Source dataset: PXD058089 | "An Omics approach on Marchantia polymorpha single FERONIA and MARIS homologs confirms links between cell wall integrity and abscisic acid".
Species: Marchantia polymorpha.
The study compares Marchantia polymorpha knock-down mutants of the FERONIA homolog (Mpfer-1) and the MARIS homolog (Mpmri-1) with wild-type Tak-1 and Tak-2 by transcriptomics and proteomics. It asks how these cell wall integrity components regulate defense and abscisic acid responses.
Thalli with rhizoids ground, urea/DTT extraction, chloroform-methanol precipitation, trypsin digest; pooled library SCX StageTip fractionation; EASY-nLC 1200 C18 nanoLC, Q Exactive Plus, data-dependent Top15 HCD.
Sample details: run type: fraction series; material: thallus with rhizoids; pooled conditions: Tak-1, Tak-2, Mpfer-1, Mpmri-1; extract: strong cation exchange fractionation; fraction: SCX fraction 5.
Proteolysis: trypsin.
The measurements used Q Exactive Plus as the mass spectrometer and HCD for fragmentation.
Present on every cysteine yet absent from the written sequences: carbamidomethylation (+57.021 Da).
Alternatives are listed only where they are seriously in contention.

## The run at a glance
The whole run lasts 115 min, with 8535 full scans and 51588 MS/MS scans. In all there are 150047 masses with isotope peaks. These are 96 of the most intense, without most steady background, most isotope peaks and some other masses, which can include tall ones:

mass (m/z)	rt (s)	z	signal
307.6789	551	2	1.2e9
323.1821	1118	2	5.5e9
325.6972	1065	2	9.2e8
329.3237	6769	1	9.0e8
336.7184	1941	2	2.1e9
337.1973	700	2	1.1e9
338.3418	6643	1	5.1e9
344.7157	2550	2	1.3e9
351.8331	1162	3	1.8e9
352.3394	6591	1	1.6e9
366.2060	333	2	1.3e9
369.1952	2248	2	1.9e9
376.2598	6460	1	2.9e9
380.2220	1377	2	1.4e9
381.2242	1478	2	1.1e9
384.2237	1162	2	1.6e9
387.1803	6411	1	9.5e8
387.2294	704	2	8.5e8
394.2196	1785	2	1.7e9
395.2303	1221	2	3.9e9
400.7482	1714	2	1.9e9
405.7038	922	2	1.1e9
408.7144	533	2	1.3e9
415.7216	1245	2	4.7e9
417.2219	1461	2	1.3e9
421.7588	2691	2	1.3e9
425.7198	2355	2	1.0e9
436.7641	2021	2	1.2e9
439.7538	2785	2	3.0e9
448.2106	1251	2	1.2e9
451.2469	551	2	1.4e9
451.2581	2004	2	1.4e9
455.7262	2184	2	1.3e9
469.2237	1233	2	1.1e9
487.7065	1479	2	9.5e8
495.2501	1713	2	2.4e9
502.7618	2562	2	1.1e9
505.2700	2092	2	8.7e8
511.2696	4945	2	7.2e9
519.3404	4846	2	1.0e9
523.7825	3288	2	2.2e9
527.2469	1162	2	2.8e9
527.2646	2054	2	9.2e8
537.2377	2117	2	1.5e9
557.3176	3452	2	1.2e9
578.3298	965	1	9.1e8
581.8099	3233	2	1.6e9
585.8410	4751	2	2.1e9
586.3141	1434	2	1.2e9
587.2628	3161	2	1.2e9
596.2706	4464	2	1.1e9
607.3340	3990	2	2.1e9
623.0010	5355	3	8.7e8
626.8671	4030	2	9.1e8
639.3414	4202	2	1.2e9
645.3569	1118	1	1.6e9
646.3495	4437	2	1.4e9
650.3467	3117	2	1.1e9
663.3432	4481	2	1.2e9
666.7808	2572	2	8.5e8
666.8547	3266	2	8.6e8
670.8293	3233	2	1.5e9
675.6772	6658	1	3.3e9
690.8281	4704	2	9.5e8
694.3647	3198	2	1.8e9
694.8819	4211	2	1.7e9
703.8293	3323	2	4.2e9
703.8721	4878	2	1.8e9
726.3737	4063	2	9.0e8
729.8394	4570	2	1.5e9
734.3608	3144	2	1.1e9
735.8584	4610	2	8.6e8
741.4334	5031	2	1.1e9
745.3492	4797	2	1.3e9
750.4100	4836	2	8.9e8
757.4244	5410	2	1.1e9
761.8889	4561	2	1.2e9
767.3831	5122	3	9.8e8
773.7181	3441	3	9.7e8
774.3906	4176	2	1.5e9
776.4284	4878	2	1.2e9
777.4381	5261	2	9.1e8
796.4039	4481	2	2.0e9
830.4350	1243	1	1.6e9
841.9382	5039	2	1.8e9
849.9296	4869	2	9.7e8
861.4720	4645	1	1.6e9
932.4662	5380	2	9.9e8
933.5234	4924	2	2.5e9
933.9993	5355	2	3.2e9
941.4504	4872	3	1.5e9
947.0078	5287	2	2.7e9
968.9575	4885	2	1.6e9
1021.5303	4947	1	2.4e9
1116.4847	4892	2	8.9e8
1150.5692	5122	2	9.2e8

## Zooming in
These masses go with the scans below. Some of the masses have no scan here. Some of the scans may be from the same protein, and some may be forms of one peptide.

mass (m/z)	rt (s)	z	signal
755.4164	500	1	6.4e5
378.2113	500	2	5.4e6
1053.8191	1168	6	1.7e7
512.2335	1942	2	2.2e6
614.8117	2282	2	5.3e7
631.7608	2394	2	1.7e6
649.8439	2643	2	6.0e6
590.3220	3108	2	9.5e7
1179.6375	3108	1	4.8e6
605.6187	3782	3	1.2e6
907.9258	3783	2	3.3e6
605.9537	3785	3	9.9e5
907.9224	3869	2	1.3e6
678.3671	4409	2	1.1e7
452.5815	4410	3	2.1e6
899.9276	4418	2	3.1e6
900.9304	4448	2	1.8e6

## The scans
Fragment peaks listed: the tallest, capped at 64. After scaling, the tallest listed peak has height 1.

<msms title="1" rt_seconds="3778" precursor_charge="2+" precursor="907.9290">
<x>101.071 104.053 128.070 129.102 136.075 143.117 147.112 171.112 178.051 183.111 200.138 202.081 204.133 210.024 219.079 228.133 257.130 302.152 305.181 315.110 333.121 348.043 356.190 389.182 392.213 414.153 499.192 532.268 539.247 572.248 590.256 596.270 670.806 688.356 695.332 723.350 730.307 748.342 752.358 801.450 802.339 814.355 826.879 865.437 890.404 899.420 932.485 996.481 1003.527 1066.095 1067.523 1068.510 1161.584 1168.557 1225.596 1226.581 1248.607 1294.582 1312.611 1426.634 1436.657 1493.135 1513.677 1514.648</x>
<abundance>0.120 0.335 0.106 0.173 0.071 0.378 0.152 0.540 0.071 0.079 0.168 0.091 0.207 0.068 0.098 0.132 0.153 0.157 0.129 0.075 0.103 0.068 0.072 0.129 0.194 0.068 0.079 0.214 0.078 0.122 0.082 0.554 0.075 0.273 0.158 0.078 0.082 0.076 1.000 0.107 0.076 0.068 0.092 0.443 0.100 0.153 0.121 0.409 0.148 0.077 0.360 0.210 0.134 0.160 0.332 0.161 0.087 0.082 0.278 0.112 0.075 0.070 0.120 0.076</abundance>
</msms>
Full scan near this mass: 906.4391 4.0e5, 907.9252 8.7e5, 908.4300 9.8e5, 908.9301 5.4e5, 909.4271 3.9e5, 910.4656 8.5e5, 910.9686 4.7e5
Assignments:
147.11  y1 +K
204.13  y2 +G
305.18  y3 +T
392.21  y4 +S
539.25  y5 +M[Oxidation]
596.27  y6 +G
695.33  y7 +V
752.36  y8 +G
865.44  y9 +L
996.48  y10 +M
1067.52  y11 +A
1168.56  y12 +T
1225.60  y13 +G
1312.61  y14 +S
1513.68  y16 +SN
171.11  b2 +AV
302.15  b3 +M
389.18  b4 +S
590.26  b6 +NS
129.10  y1-H2O
532.27  y6-CH4SO
688.36  y8-CH4SO
932.49  y10-CH4SO
1161.58  y13-CH4SO
814.36  y17-NH3++
572.25  b6-H2O
730.31  b8-H2O
802.34  b9-NH3
143.12  a2
899.42  p-NH3++
202.08  SN internal
219.08  MS internal
315.11  MSN-H2O internal
333.12  MSN internal
104.05  Imm-M
Top candidate: AVMSNSGTAMLGVGM[Oxidation]STGK (0.99)
Source protein: Uncharacterized protein (AXG93_1913s1900, A0A176WIQ3)

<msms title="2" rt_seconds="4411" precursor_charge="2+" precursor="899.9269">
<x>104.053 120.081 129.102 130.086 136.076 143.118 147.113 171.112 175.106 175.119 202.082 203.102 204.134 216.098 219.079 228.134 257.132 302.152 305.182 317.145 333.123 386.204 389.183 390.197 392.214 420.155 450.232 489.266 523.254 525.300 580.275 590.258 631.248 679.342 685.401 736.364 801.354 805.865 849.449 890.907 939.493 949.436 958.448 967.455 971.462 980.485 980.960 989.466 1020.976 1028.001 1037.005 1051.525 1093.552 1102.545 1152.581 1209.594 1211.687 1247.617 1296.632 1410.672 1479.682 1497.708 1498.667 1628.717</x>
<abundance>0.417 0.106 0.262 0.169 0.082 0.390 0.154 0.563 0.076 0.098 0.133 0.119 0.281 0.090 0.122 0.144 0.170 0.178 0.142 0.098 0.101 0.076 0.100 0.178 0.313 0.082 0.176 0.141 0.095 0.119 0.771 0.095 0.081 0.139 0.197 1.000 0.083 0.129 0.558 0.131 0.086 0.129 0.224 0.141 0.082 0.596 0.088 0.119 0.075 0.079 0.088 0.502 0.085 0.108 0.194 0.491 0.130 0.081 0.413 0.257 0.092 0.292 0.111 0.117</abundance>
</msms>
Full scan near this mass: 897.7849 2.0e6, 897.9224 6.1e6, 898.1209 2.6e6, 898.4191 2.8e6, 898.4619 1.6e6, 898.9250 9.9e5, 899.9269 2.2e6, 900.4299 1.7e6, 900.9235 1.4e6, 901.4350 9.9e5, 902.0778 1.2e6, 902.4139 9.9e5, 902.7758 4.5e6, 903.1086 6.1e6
Against scan 1, this peptide measures about 16.00 Da lighter. Recurring here: scan 1's b2, b3, b4, b6, y1, y2, y3 and y4. Moved by the same mass: that scan's y5 to 523.25, y6 to 580.28, y7 to 679.34, y8 to 736.36, y9 to 849.45.
Assignments:
147.11  y1 +K
204.13  y2 +G
305.18  y3 +T
392.21  y4 +S
523.25  y5 +M
580.28  y6 +G
679.34  y7 +V
736.36  y8 +G
849.45  y9 +L
980.49  y10 +M
1051.53  y11 +A
1152.58  y12 +T
1209.59  y13 +G
1296.63  y14 +S
1410.67  y15 +N
1497.71  y16 +S
171.11  b2 +AV
302.15  b3 +M
389.18  b4 +S
590.26  b6 +NS
129.10  y1-H2O
130.09  y1-NH3
1479.68  y16-H2O
805.87  y17-H2O++
801.35  b9-H2O
143.12  a2
202.08  SN internal
219.08  MS internal
317.15  SGTA internal
333.12  MSN internal
420.16  MSNS internal
104.05  Imm-M
Top candidate: AVMSNSGTAMLGVGMSTGK (0.99)
Source protein: Uncharacterized protein (AXG93_1913s1900, A0A176WIQ3)

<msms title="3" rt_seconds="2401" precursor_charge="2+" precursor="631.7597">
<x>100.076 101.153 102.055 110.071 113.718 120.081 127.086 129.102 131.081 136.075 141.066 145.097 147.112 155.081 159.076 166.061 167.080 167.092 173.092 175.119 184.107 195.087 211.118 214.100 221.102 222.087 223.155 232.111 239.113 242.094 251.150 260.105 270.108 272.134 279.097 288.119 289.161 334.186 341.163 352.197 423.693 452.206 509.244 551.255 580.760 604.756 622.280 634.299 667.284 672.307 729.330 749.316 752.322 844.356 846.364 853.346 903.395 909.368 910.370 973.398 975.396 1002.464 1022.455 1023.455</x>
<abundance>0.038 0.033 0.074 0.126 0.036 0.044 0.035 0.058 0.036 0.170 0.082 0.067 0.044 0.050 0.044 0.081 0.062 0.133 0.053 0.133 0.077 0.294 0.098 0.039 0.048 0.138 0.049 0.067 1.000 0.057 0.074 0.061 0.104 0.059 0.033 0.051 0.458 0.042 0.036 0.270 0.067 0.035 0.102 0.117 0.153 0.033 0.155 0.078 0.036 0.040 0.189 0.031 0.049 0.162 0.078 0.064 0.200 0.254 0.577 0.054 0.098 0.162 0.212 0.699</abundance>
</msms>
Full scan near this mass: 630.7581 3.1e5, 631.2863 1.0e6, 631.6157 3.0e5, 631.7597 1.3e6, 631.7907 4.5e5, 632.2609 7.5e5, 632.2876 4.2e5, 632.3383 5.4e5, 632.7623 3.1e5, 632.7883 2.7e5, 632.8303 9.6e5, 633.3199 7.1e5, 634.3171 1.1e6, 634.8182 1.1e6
Assignments:
175.12  y1 +R
289.16  y2 +N
509.24  y4 +GY
672.31  y5 +Y
729.33  y6 +G
844.36  y7 +D
975.40  y8 +M
159.08  b2 +GT
288.12  b3 +E
272.13  y2-NH3
141.07  b2-H2O
270.11  b3-H2O
131.08  a2
102.06  Imm-E
136.08  Imm-Y
Top candidate: GTEMDGYGYNR (0.99)
Source protein: CID domain-containing protein (MARPO_0131s0010, A0A2R6W844)

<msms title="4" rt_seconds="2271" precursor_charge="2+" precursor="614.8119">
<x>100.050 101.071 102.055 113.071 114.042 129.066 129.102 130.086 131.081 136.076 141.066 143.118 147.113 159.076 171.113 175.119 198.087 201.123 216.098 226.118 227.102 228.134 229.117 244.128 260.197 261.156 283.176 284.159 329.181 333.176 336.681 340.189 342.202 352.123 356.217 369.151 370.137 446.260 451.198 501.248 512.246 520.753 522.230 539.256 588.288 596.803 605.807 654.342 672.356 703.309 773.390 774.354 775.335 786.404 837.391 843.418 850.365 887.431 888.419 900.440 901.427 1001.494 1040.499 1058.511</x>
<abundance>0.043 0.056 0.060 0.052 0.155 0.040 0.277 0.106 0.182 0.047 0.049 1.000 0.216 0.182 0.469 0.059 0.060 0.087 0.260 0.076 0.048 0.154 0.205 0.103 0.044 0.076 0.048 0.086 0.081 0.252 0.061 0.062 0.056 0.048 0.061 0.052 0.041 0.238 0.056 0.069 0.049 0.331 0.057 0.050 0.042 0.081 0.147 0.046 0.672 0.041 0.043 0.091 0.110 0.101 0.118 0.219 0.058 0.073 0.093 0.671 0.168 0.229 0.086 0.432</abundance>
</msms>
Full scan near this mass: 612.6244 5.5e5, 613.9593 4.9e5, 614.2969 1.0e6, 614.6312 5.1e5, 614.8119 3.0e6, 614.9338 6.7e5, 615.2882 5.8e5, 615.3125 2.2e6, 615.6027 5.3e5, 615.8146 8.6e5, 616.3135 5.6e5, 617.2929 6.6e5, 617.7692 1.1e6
Assignments:
147.11  y1 +K
333.18  y3 +GE
446.26  y4 +L
672.36  y6 +PE
336.68  y6++
786.40  y7 +N
843.42  y8 +G
900.44  y9 +G
1001.49  y10 +T
501.25  y10++
1058.51  y11 +G
171.11  b2 +GL
228.13  b3 +G
329.18  b4 +T
129.10  y1-H2O
130.09  y1-NH3
654.34  y6-H2O
1040.50  y11-H2O
520.75  y11-H2O++
539.26  b7-H2O
143.12  a2
605.81  p-H2O++
131.08  GT-CO internal
141.07  GT-H2O internal
159.08  GT internal
198.09  GTG-H2O internal
216.10  GTG internal
227.10  PE internal
340.19  PEL internal
102.06  Imm-E
Top candidate: GLGTGGNPELGEK (0.99)
Source protein: Uncharacterized protein (AXG93_1913s1900, A0A176WIQ3)

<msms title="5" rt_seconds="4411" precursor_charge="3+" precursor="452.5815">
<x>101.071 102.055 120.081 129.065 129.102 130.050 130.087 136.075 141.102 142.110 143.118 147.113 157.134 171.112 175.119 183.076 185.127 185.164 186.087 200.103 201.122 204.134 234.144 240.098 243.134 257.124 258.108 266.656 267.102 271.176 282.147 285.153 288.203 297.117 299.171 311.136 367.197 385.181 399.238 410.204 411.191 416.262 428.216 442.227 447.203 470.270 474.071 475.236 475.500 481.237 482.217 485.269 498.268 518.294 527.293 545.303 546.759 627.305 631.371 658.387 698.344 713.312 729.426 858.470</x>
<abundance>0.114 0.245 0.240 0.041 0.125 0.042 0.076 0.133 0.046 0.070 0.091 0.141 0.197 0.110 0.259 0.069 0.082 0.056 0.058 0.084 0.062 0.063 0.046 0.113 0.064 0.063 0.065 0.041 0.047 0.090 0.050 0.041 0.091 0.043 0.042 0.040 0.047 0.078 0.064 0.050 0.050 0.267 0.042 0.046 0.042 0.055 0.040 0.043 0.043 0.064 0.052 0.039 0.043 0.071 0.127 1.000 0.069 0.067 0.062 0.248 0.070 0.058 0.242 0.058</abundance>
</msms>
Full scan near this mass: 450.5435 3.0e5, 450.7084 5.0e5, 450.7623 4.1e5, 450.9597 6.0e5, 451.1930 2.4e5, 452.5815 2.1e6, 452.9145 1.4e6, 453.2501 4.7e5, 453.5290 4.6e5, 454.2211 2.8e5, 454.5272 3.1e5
Assignments:
175.12  y1 +R
288.20  y2 +L
416.26  y3 +Q
545.30  y4 +E
658.39  y5 +I
729.43  y6 +A
858.47  y7 +E
200.10  b2 +AQ
385.18  b4 +QG
498.27  b5 +L
627.31  b6 +E
698.34  b7 +A
271.18  y2-NH3
399.24  y3-NH3
527.29  y4-H2O
183.08  b2-NH3
311.14  b3-NH3
481.24  b5-NH3
470.27  a5
143.12  GL-CO internal
157.13  AI-CO internal
171.11  GL internal
185.13  AI internal
186.09  QG internal
240.10  EQ-H2O internal
243.13  LE internal
257.12  QQ internal
258.11  EQ internal
299.17  QGL internal
428.22  QGLE internal
442.23  AIEQ internal
101.07  Imm-Q
102.06  Imm-E
Top candidate: AQQGLEAIEQLR (0.99)
Source protein: Uncharacterized protein (AXG93_1913s1900, A0A176WIQ3)

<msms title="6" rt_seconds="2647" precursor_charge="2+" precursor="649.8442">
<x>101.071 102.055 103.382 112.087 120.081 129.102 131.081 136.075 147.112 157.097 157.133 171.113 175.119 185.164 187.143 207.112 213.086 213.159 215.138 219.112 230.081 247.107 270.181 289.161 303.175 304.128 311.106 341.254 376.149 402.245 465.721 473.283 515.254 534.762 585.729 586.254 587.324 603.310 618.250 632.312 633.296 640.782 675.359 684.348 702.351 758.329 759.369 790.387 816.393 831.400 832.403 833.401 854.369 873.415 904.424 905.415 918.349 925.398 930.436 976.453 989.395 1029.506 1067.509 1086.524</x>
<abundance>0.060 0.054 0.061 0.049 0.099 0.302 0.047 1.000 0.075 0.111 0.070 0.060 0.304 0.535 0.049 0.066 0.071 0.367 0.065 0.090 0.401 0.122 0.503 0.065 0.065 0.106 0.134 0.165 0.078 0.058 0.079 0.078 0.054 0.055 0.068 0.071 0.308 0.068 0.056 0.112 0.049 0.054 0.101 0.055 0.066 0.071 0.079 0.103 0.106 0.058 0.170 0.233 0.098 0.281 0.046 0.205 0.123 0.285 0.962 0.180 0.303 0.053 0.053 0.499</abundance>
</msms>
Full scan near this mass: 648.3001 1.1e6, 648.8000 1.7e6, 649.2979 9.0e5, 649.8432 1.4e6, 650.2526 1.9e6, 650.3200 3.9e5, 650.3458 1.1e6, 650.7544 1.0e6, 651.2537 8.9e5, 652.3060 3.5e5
Assignments:
175.12  y1 +R
289.16  y2 +N
402.25  y3 +I
473.28  y4 +A
587.32  y5 +N
702.35  y6 +N[Deamidated]
759.37  y7 +G
816.39  y8 +G
873.42  y9 +G
930.44  y10 +G
465.72  y10++
1029.51  y11 +V
515.25  y11++
1086.52  y12 +G
213.16  b2 +VI
270.18  b3 +G
185.16  a2
129.10  GV-CO internal
157.10  GV internal
171.11  IG internal
112.09  Imm-R-NH3
Top candidate: VIGVGGGGN[Deamidated]NAINR (0.95)
Source protein: Uncharacterized protein (AXG93_1913s1900, A0A176WIQ3)

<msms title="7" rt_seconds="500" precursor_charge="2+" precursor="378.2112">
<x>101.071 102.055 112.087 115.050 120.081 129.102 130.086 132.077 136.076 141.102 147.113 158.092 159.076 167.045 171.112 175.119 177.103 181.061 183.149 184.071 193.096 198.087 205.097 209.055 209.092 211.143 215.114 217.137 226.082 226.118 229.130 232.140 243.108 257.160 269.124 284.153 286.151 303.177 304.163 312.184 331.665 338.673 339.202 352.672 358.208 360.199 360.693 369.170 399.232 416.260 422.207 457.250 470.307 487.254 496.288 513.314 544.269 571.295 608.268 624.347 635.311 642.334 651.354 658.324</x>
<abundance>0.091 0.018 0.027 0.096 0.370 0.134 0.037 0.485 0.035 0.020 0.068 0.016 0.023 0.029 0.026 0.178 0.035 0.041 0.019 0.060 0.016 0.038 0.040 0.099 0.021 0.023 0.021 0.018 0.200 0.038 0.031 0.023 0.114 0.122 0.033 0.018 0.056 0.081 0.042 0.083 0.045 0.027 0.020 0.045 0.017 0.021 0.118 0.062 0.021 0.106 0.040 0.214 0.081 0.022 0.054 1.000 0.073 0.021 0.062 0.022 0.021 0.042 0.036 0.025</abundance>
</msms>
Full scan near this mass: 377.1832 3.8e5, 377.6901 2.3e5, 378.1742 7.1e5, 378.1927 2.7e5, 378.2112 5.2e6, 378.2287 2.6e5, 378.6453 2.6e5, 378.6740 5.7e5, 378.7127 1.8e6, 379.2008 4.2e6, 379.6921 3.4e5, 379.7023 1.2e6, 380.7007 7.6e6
Assignments:
175.12  y1 +R
232.14  y2 +G
360.20  y3 +Q
457.25  y4 +P
229.13  y4++
642.33  y6 +GQ
171.11  b2 +LG
158.09  y1-NH3
215.11  y2-NH3
101.07  Imm-Q
112.09  Imm-R-NH3
Top candidate: LGQPQGR (0.90)
Source protein: CID domain-containing protein (MARPO_0131s0010, A0A2R6W844)

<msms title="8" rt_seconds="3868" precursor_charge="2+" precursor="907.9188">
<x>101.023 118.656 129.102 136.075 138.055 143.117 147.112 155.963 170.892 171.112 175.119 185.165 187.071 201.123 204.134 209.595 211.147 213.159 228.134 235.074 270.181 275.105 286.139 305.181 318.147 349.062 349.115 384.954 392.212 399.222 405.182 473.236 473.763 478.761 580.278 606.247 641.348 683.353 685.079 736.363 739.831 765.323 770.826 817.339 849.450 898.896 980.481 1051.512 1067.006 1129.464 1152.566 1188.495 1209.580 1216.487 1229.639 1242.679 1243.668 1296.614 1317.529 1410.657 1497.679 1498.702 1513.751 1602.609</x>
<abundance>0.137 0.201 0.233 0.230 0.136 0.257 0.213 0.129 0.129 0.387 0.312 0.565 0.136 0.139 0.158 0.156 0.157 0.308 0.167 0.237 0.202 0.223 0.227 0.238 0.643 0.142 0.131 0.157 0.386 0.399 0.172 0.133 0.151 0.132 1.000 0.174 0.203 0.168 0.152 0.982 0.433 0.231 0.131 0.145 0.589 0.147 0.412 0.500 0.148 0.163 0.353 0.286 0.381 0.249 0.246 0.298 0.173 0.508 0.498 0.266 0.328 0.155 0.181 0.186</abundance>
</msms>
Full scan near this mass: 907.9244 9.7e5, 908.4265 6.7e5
Same precursor as scan 1. A modification may sit on another residue here, which would move the fragments between the two sites. Recurring here: that scan's b2, y1, y2, y3 and y4.
Assignments:
147.11  y1 +K
204.13  y2 +G
305.18  y3 +T
392.21  y4 +S
580.28  y6 +GM
736.36  y8 +GV
849.45  y9 +L
980.48  y10 +M
1051.51  y11 +A
1152.57  y12 +T
1209.58  y13 +G
1296.61  y14 +S
1410.66  y15 +N
1497.68  y16 +S
171.11  b2 +AV
318.15  b3 +M[Oxidation]
405.18  b4 +S
606.25  b6 +NS
129.10  y1-H2O
817.34  b9-H2O
143.12  a2
235.07  M[Oxidation]S internal
270.18  LGV internal
349.12  M[Oxidation]SN internal
Top candidate: AVM[Oxidation]SNSGTAMLGVGMSTGK (0.90)
Source protein: Uncharacterized protein (AXG93_1913s1900, A0A176WIQ3)

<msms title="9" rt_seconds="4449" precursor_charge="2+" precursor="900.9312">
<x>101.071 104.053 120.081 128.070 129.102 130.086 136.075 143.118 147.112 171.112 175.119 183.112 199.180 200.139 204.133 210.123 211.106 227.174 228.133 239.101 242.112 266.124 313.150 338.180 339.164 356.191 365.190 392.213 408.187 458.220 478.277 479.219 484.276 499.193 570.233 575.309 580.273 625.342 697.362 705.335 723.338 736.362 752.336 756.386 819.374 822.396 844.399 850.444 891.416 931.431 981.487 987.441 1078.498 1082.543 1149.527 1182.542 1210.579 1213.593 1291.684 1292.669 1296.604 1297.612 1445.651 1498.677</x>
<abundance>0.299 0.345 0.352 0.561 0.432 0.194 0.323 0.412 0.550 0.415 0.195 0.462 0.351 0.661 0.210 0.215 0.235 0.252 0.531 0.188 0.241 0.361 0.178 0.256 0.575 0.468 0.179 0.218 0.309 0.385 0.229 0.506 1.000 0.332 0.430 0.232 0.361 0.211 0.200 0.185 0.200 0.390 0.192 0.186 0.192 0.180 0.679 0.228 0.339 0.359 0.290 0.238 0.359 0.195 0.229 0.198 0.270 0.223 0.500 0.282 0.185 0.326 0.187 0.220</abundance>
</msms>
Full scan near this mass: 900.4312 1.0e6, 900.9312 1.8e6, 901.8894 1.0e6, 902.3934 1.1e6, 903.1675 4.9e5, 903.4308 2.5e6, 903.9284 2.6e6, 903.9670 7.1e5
Assignments:
147.11  y1 +K
204.13  y2 +G
392.21  y4 +ST
580.27  y6 +GM
736.36  y8 +GV
171.11  b2 +AV
129.10  y1-H2O
130.09  y1-NH3
143.12  a2
891.42  p-NH3++
104.05  Imm-M
Top candidate: AVMSNSGTAMLGVGMSTGK isolated at M+2 (0.90)
Source protein: Uncharacterized protein (AXG93_1913s1900, A0A176WIQ3)

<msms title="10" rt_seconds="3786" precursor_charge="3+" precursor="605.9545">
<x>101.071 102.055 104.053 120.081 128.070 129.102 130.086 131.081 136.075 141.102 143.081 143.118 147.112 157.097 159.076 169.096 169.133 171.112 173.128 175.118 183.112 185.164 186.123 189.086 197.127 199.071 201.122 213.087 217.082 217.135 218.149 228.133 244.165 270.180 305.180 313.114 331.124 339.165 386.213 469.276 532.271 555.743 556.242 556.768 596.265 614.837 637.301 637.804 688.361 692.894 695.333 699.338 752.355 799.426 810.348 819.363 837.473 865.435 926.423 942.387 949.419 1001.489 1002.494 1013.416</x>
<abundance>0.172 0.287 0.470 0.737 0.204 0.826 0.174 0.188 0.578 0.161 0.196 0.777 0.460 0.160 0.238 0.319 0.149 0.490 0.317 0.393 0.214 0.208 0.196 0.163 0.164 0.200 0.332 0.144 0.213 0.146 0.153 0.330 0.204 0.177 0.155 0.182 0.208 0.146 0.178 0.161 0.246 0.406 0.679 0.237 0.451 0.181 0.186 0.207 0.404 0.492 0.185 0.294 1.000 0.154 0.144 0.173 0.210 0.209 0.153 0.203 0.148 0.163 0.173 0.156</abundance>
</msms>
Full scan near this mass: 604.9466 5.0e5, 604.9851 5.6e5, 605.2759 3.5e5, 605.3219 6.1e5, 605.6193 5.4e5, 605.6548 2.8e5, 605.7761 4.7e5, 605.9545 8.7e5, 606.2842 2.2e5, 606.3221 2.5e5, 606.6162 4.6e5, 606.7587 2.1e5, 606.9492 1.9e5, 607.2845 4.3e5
Assignments:
147.11  y1 +K
305.18  y3 +TG
596.27  y6 +GM[Oxidation]S
695.33  y7 +V
752.36  y8 +G
865.44  y9 +L
171.11  b2 +AV
819.36  b9
129.10  y1-H2O
130.09  y1-NH3
186.12  y2-H2O
532.27  y6-CH4SO
339.17  y7-H2O++
688.36  y8-CH4SO
143.12  a2
270.18  LGV internal
104.05  Imm-M
Top candidate: AVMSNSGTAMLGVGM[Oxidation]STGK isolated at M+1 (0.90)
Source protein: Uncharacterized protein (AXG93_1913s1900, A0A176WIQ3)

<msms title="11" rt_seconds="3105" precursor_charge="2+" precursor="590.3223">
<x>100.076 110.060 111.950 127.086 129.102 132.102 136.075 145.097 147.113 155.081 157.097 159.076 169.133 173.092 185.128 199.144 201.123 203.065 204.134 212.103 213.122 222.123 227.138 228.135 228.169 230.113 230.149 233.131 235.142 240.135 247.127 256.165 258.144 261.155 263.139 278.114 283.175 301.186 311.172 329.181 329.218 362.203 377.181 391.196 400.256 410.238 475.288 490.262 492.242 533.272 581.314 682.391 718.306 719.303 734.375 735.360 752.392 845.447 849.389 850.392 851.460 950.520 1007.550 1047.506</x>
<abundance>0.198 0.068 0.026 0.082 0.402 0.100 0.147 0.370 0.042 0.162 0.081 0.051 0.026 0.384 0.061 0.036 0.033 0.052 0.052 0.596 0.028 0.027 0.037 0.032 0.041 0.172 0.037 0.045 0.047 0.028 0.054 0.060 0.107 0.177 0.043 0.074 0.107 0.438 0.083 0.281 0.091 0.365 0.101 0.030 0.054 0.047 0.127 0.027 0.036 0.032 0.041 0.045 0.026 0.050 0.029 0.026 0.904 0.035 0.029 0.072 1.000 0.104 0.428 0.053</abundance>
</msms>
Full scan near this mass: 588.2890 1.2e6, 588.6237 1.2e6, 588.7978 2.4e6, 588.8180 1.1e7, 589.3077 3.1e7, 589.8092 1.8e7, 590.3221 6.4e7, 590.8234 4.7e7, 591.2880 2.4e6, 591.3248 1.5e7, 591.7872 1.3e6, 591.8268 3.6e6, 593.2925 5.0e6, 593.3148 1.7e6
Assignments:
147.11  y1 +K
204.13  y2 +G
261.16  y3 +G
362.20  y4 +T
475.29  y5 +I
752.39  y7 +YN
851.46  y8 +V
950.52  y9 +V
1007.55  y10 +G
173.09  b2 +AT
230.11  b3 +G
329.18  b4 +V
129.10  y1-H2O
734.38  y7-H2O
735.36  y7-NH3
155.08  b2-H2O
212.10  b3-H2O
311.17  b4-H2O
410.24  b5-H2O
145.10  a2
301.19  a4
581.31  p-H2O++
157.10  GV internal
159.08  TG internal
199.14  VV internal
228.14  NI internal
235.14  VY-CO internal
240.14  TGV-H2O internal
256.17  GVV internal
258.14  TGV internal
263.14  VY internal
278.11  YN internal
377.18  VYN internal
391.20  YNI internal
490.26  VYNI internal
492.24  YNIT internal
136.08  Imm-Y
Top candidate: ATGVVYNITGGK (0.99)
Source protein: Uncharacterized protein (AXG93_1913s1900, A0A176WIQ3)

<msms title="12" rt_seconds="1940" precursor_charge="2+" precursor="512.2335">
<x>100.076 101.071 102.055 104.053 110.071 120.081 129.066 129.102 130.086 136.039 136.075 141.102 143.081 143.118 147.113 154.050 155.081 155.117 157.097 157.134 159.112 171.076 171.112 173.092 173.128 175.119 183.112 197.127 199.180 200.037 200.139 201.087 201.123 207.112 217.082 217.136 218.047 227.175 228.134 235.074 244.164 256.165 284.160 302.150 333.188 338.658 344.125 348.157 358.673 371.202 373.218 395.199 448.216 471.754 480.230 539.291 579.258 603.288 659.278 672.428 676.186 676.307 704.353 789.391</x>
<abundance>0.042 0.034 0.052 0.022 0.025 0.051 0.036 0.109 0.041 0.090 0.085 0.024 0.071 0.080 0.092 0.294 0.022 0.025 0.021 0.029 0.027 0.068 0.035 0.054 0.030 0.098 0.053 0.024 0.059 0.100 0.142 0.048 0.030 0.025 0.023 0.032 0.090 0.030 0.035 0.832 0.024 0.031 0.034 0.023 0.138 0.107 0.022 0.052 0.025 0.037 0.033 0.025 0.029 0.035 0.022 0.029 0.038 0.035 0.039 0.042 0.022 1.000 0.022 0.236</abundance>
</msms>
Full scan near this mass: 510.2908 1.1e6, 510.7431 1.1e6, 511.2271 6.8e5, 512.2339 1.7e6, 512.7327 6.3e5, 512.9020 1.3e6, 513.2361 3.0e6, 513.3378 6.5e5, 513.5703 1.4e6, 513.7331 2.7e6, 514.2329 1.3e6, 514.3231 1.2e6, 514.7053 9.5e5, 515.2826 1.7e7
Assignments:
175.12  y1 +R
333.19  y3 +SA
448.22  y4 +D
579.26  y5 +M
676.31  y6 +P
338.66  y6++
789.39  y7 +I
395.20  y7++
235.07  b2 +SM[Oxidation]
348.16  b3 +I
659.28  y6-NH3
171.08  b2-CH4SO
284.16  b3-CH4SO
480.23  p-CH4SO++
344.13  PMD internal
104.05  Imm-M
Top candidate: SM[Oxidation]IPMDSAR (0.99)
Source protein: Uncharacterized protein (AXG93_1913s1900, A0A176WIQ3)

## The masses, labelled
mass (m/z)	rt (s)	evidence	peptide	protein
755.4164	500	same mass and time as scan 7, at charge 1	LGQPQGR	CID domain-containing protein (A0A2R6W844)
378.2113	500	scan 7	LGQPQGR	CID domain-containing protein (A0A2R6W844)
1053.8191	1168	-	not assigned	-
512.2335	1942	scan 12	SM[Oxidation]IPMDSAR	Uncharacterized protein (A0A176WIQ3)
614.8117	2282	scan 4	GLGTGGNPELGEK	Uncharacterized protein (A0A176WIQ3)
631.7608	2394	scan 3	GTEMDGYGYNR	CID domain-containing protein (A0A2R6W844)
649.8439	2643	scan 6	VIGVGGGGN[Deamidated]NAINR	Uncharacterized protein (A0A176WIQ3)
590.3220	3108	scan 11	ATGVVYNITGGK	Uncharacterized protein (A0A176WIQ3)
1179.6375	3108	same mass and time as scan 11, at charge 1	ATGVVYNITGGK	Uncharacterized protein (A0A176WIQ3)
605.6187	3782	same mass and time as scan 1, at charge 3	AVMSNSGTAMLGVGM[Oxidation]STGK	Uncharacterized protein (A0A176WIQ3)
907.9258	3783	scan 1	AVMSNSGTAMLGVGM[Oxidation]STGK	Uncharacterized protein (A0A176WIQ3)
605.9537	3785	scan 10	AVMSNSGTAMLGVGM[Oxidation]STGK isolated at M+1	Uncharacterized protein (A0A176WIQ3)
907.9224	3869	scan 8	AVM[Oxidation]SNSGTAMLGVGMSTGK	Uncharacterized protein (A0A176WIQ3)
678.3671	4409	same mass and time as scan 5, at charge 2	AQQGLEAIEQLR	Uncharacterized protein (A0A176WIQ3)
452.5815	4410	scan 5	AQQGLEAIEQLR	Uncharacterized protein (A0A176WIQ3)
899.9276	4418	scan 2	AVMSNSGTAMLGVGMSTGK	Uncharacterized protein (A0A176WIQ3)
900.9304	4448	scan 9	AVMSNSGTAMLGVGMSTGK isolated at M+2	Uncharacterized protein (A0A176WIQ3)

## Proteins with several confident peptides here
- Scans 1, 2, 4, 5, 6, 8, 9, 10, 11 and 12: 6 peptides of Uncharacterized protein (AXG93_1913s1900, A0A176WIQ3). These scans cover residues 228-236, 239-252, 291-303, 367-378, 439-457 and 480-491 of its 587 residues.
- Scans 3 and 7: 2 peptides of CID domain-containing protein (MARPO_0131s0010, A0A2R6W844). These scans cover residues 452-462 and 510-516 of its 1412 residues.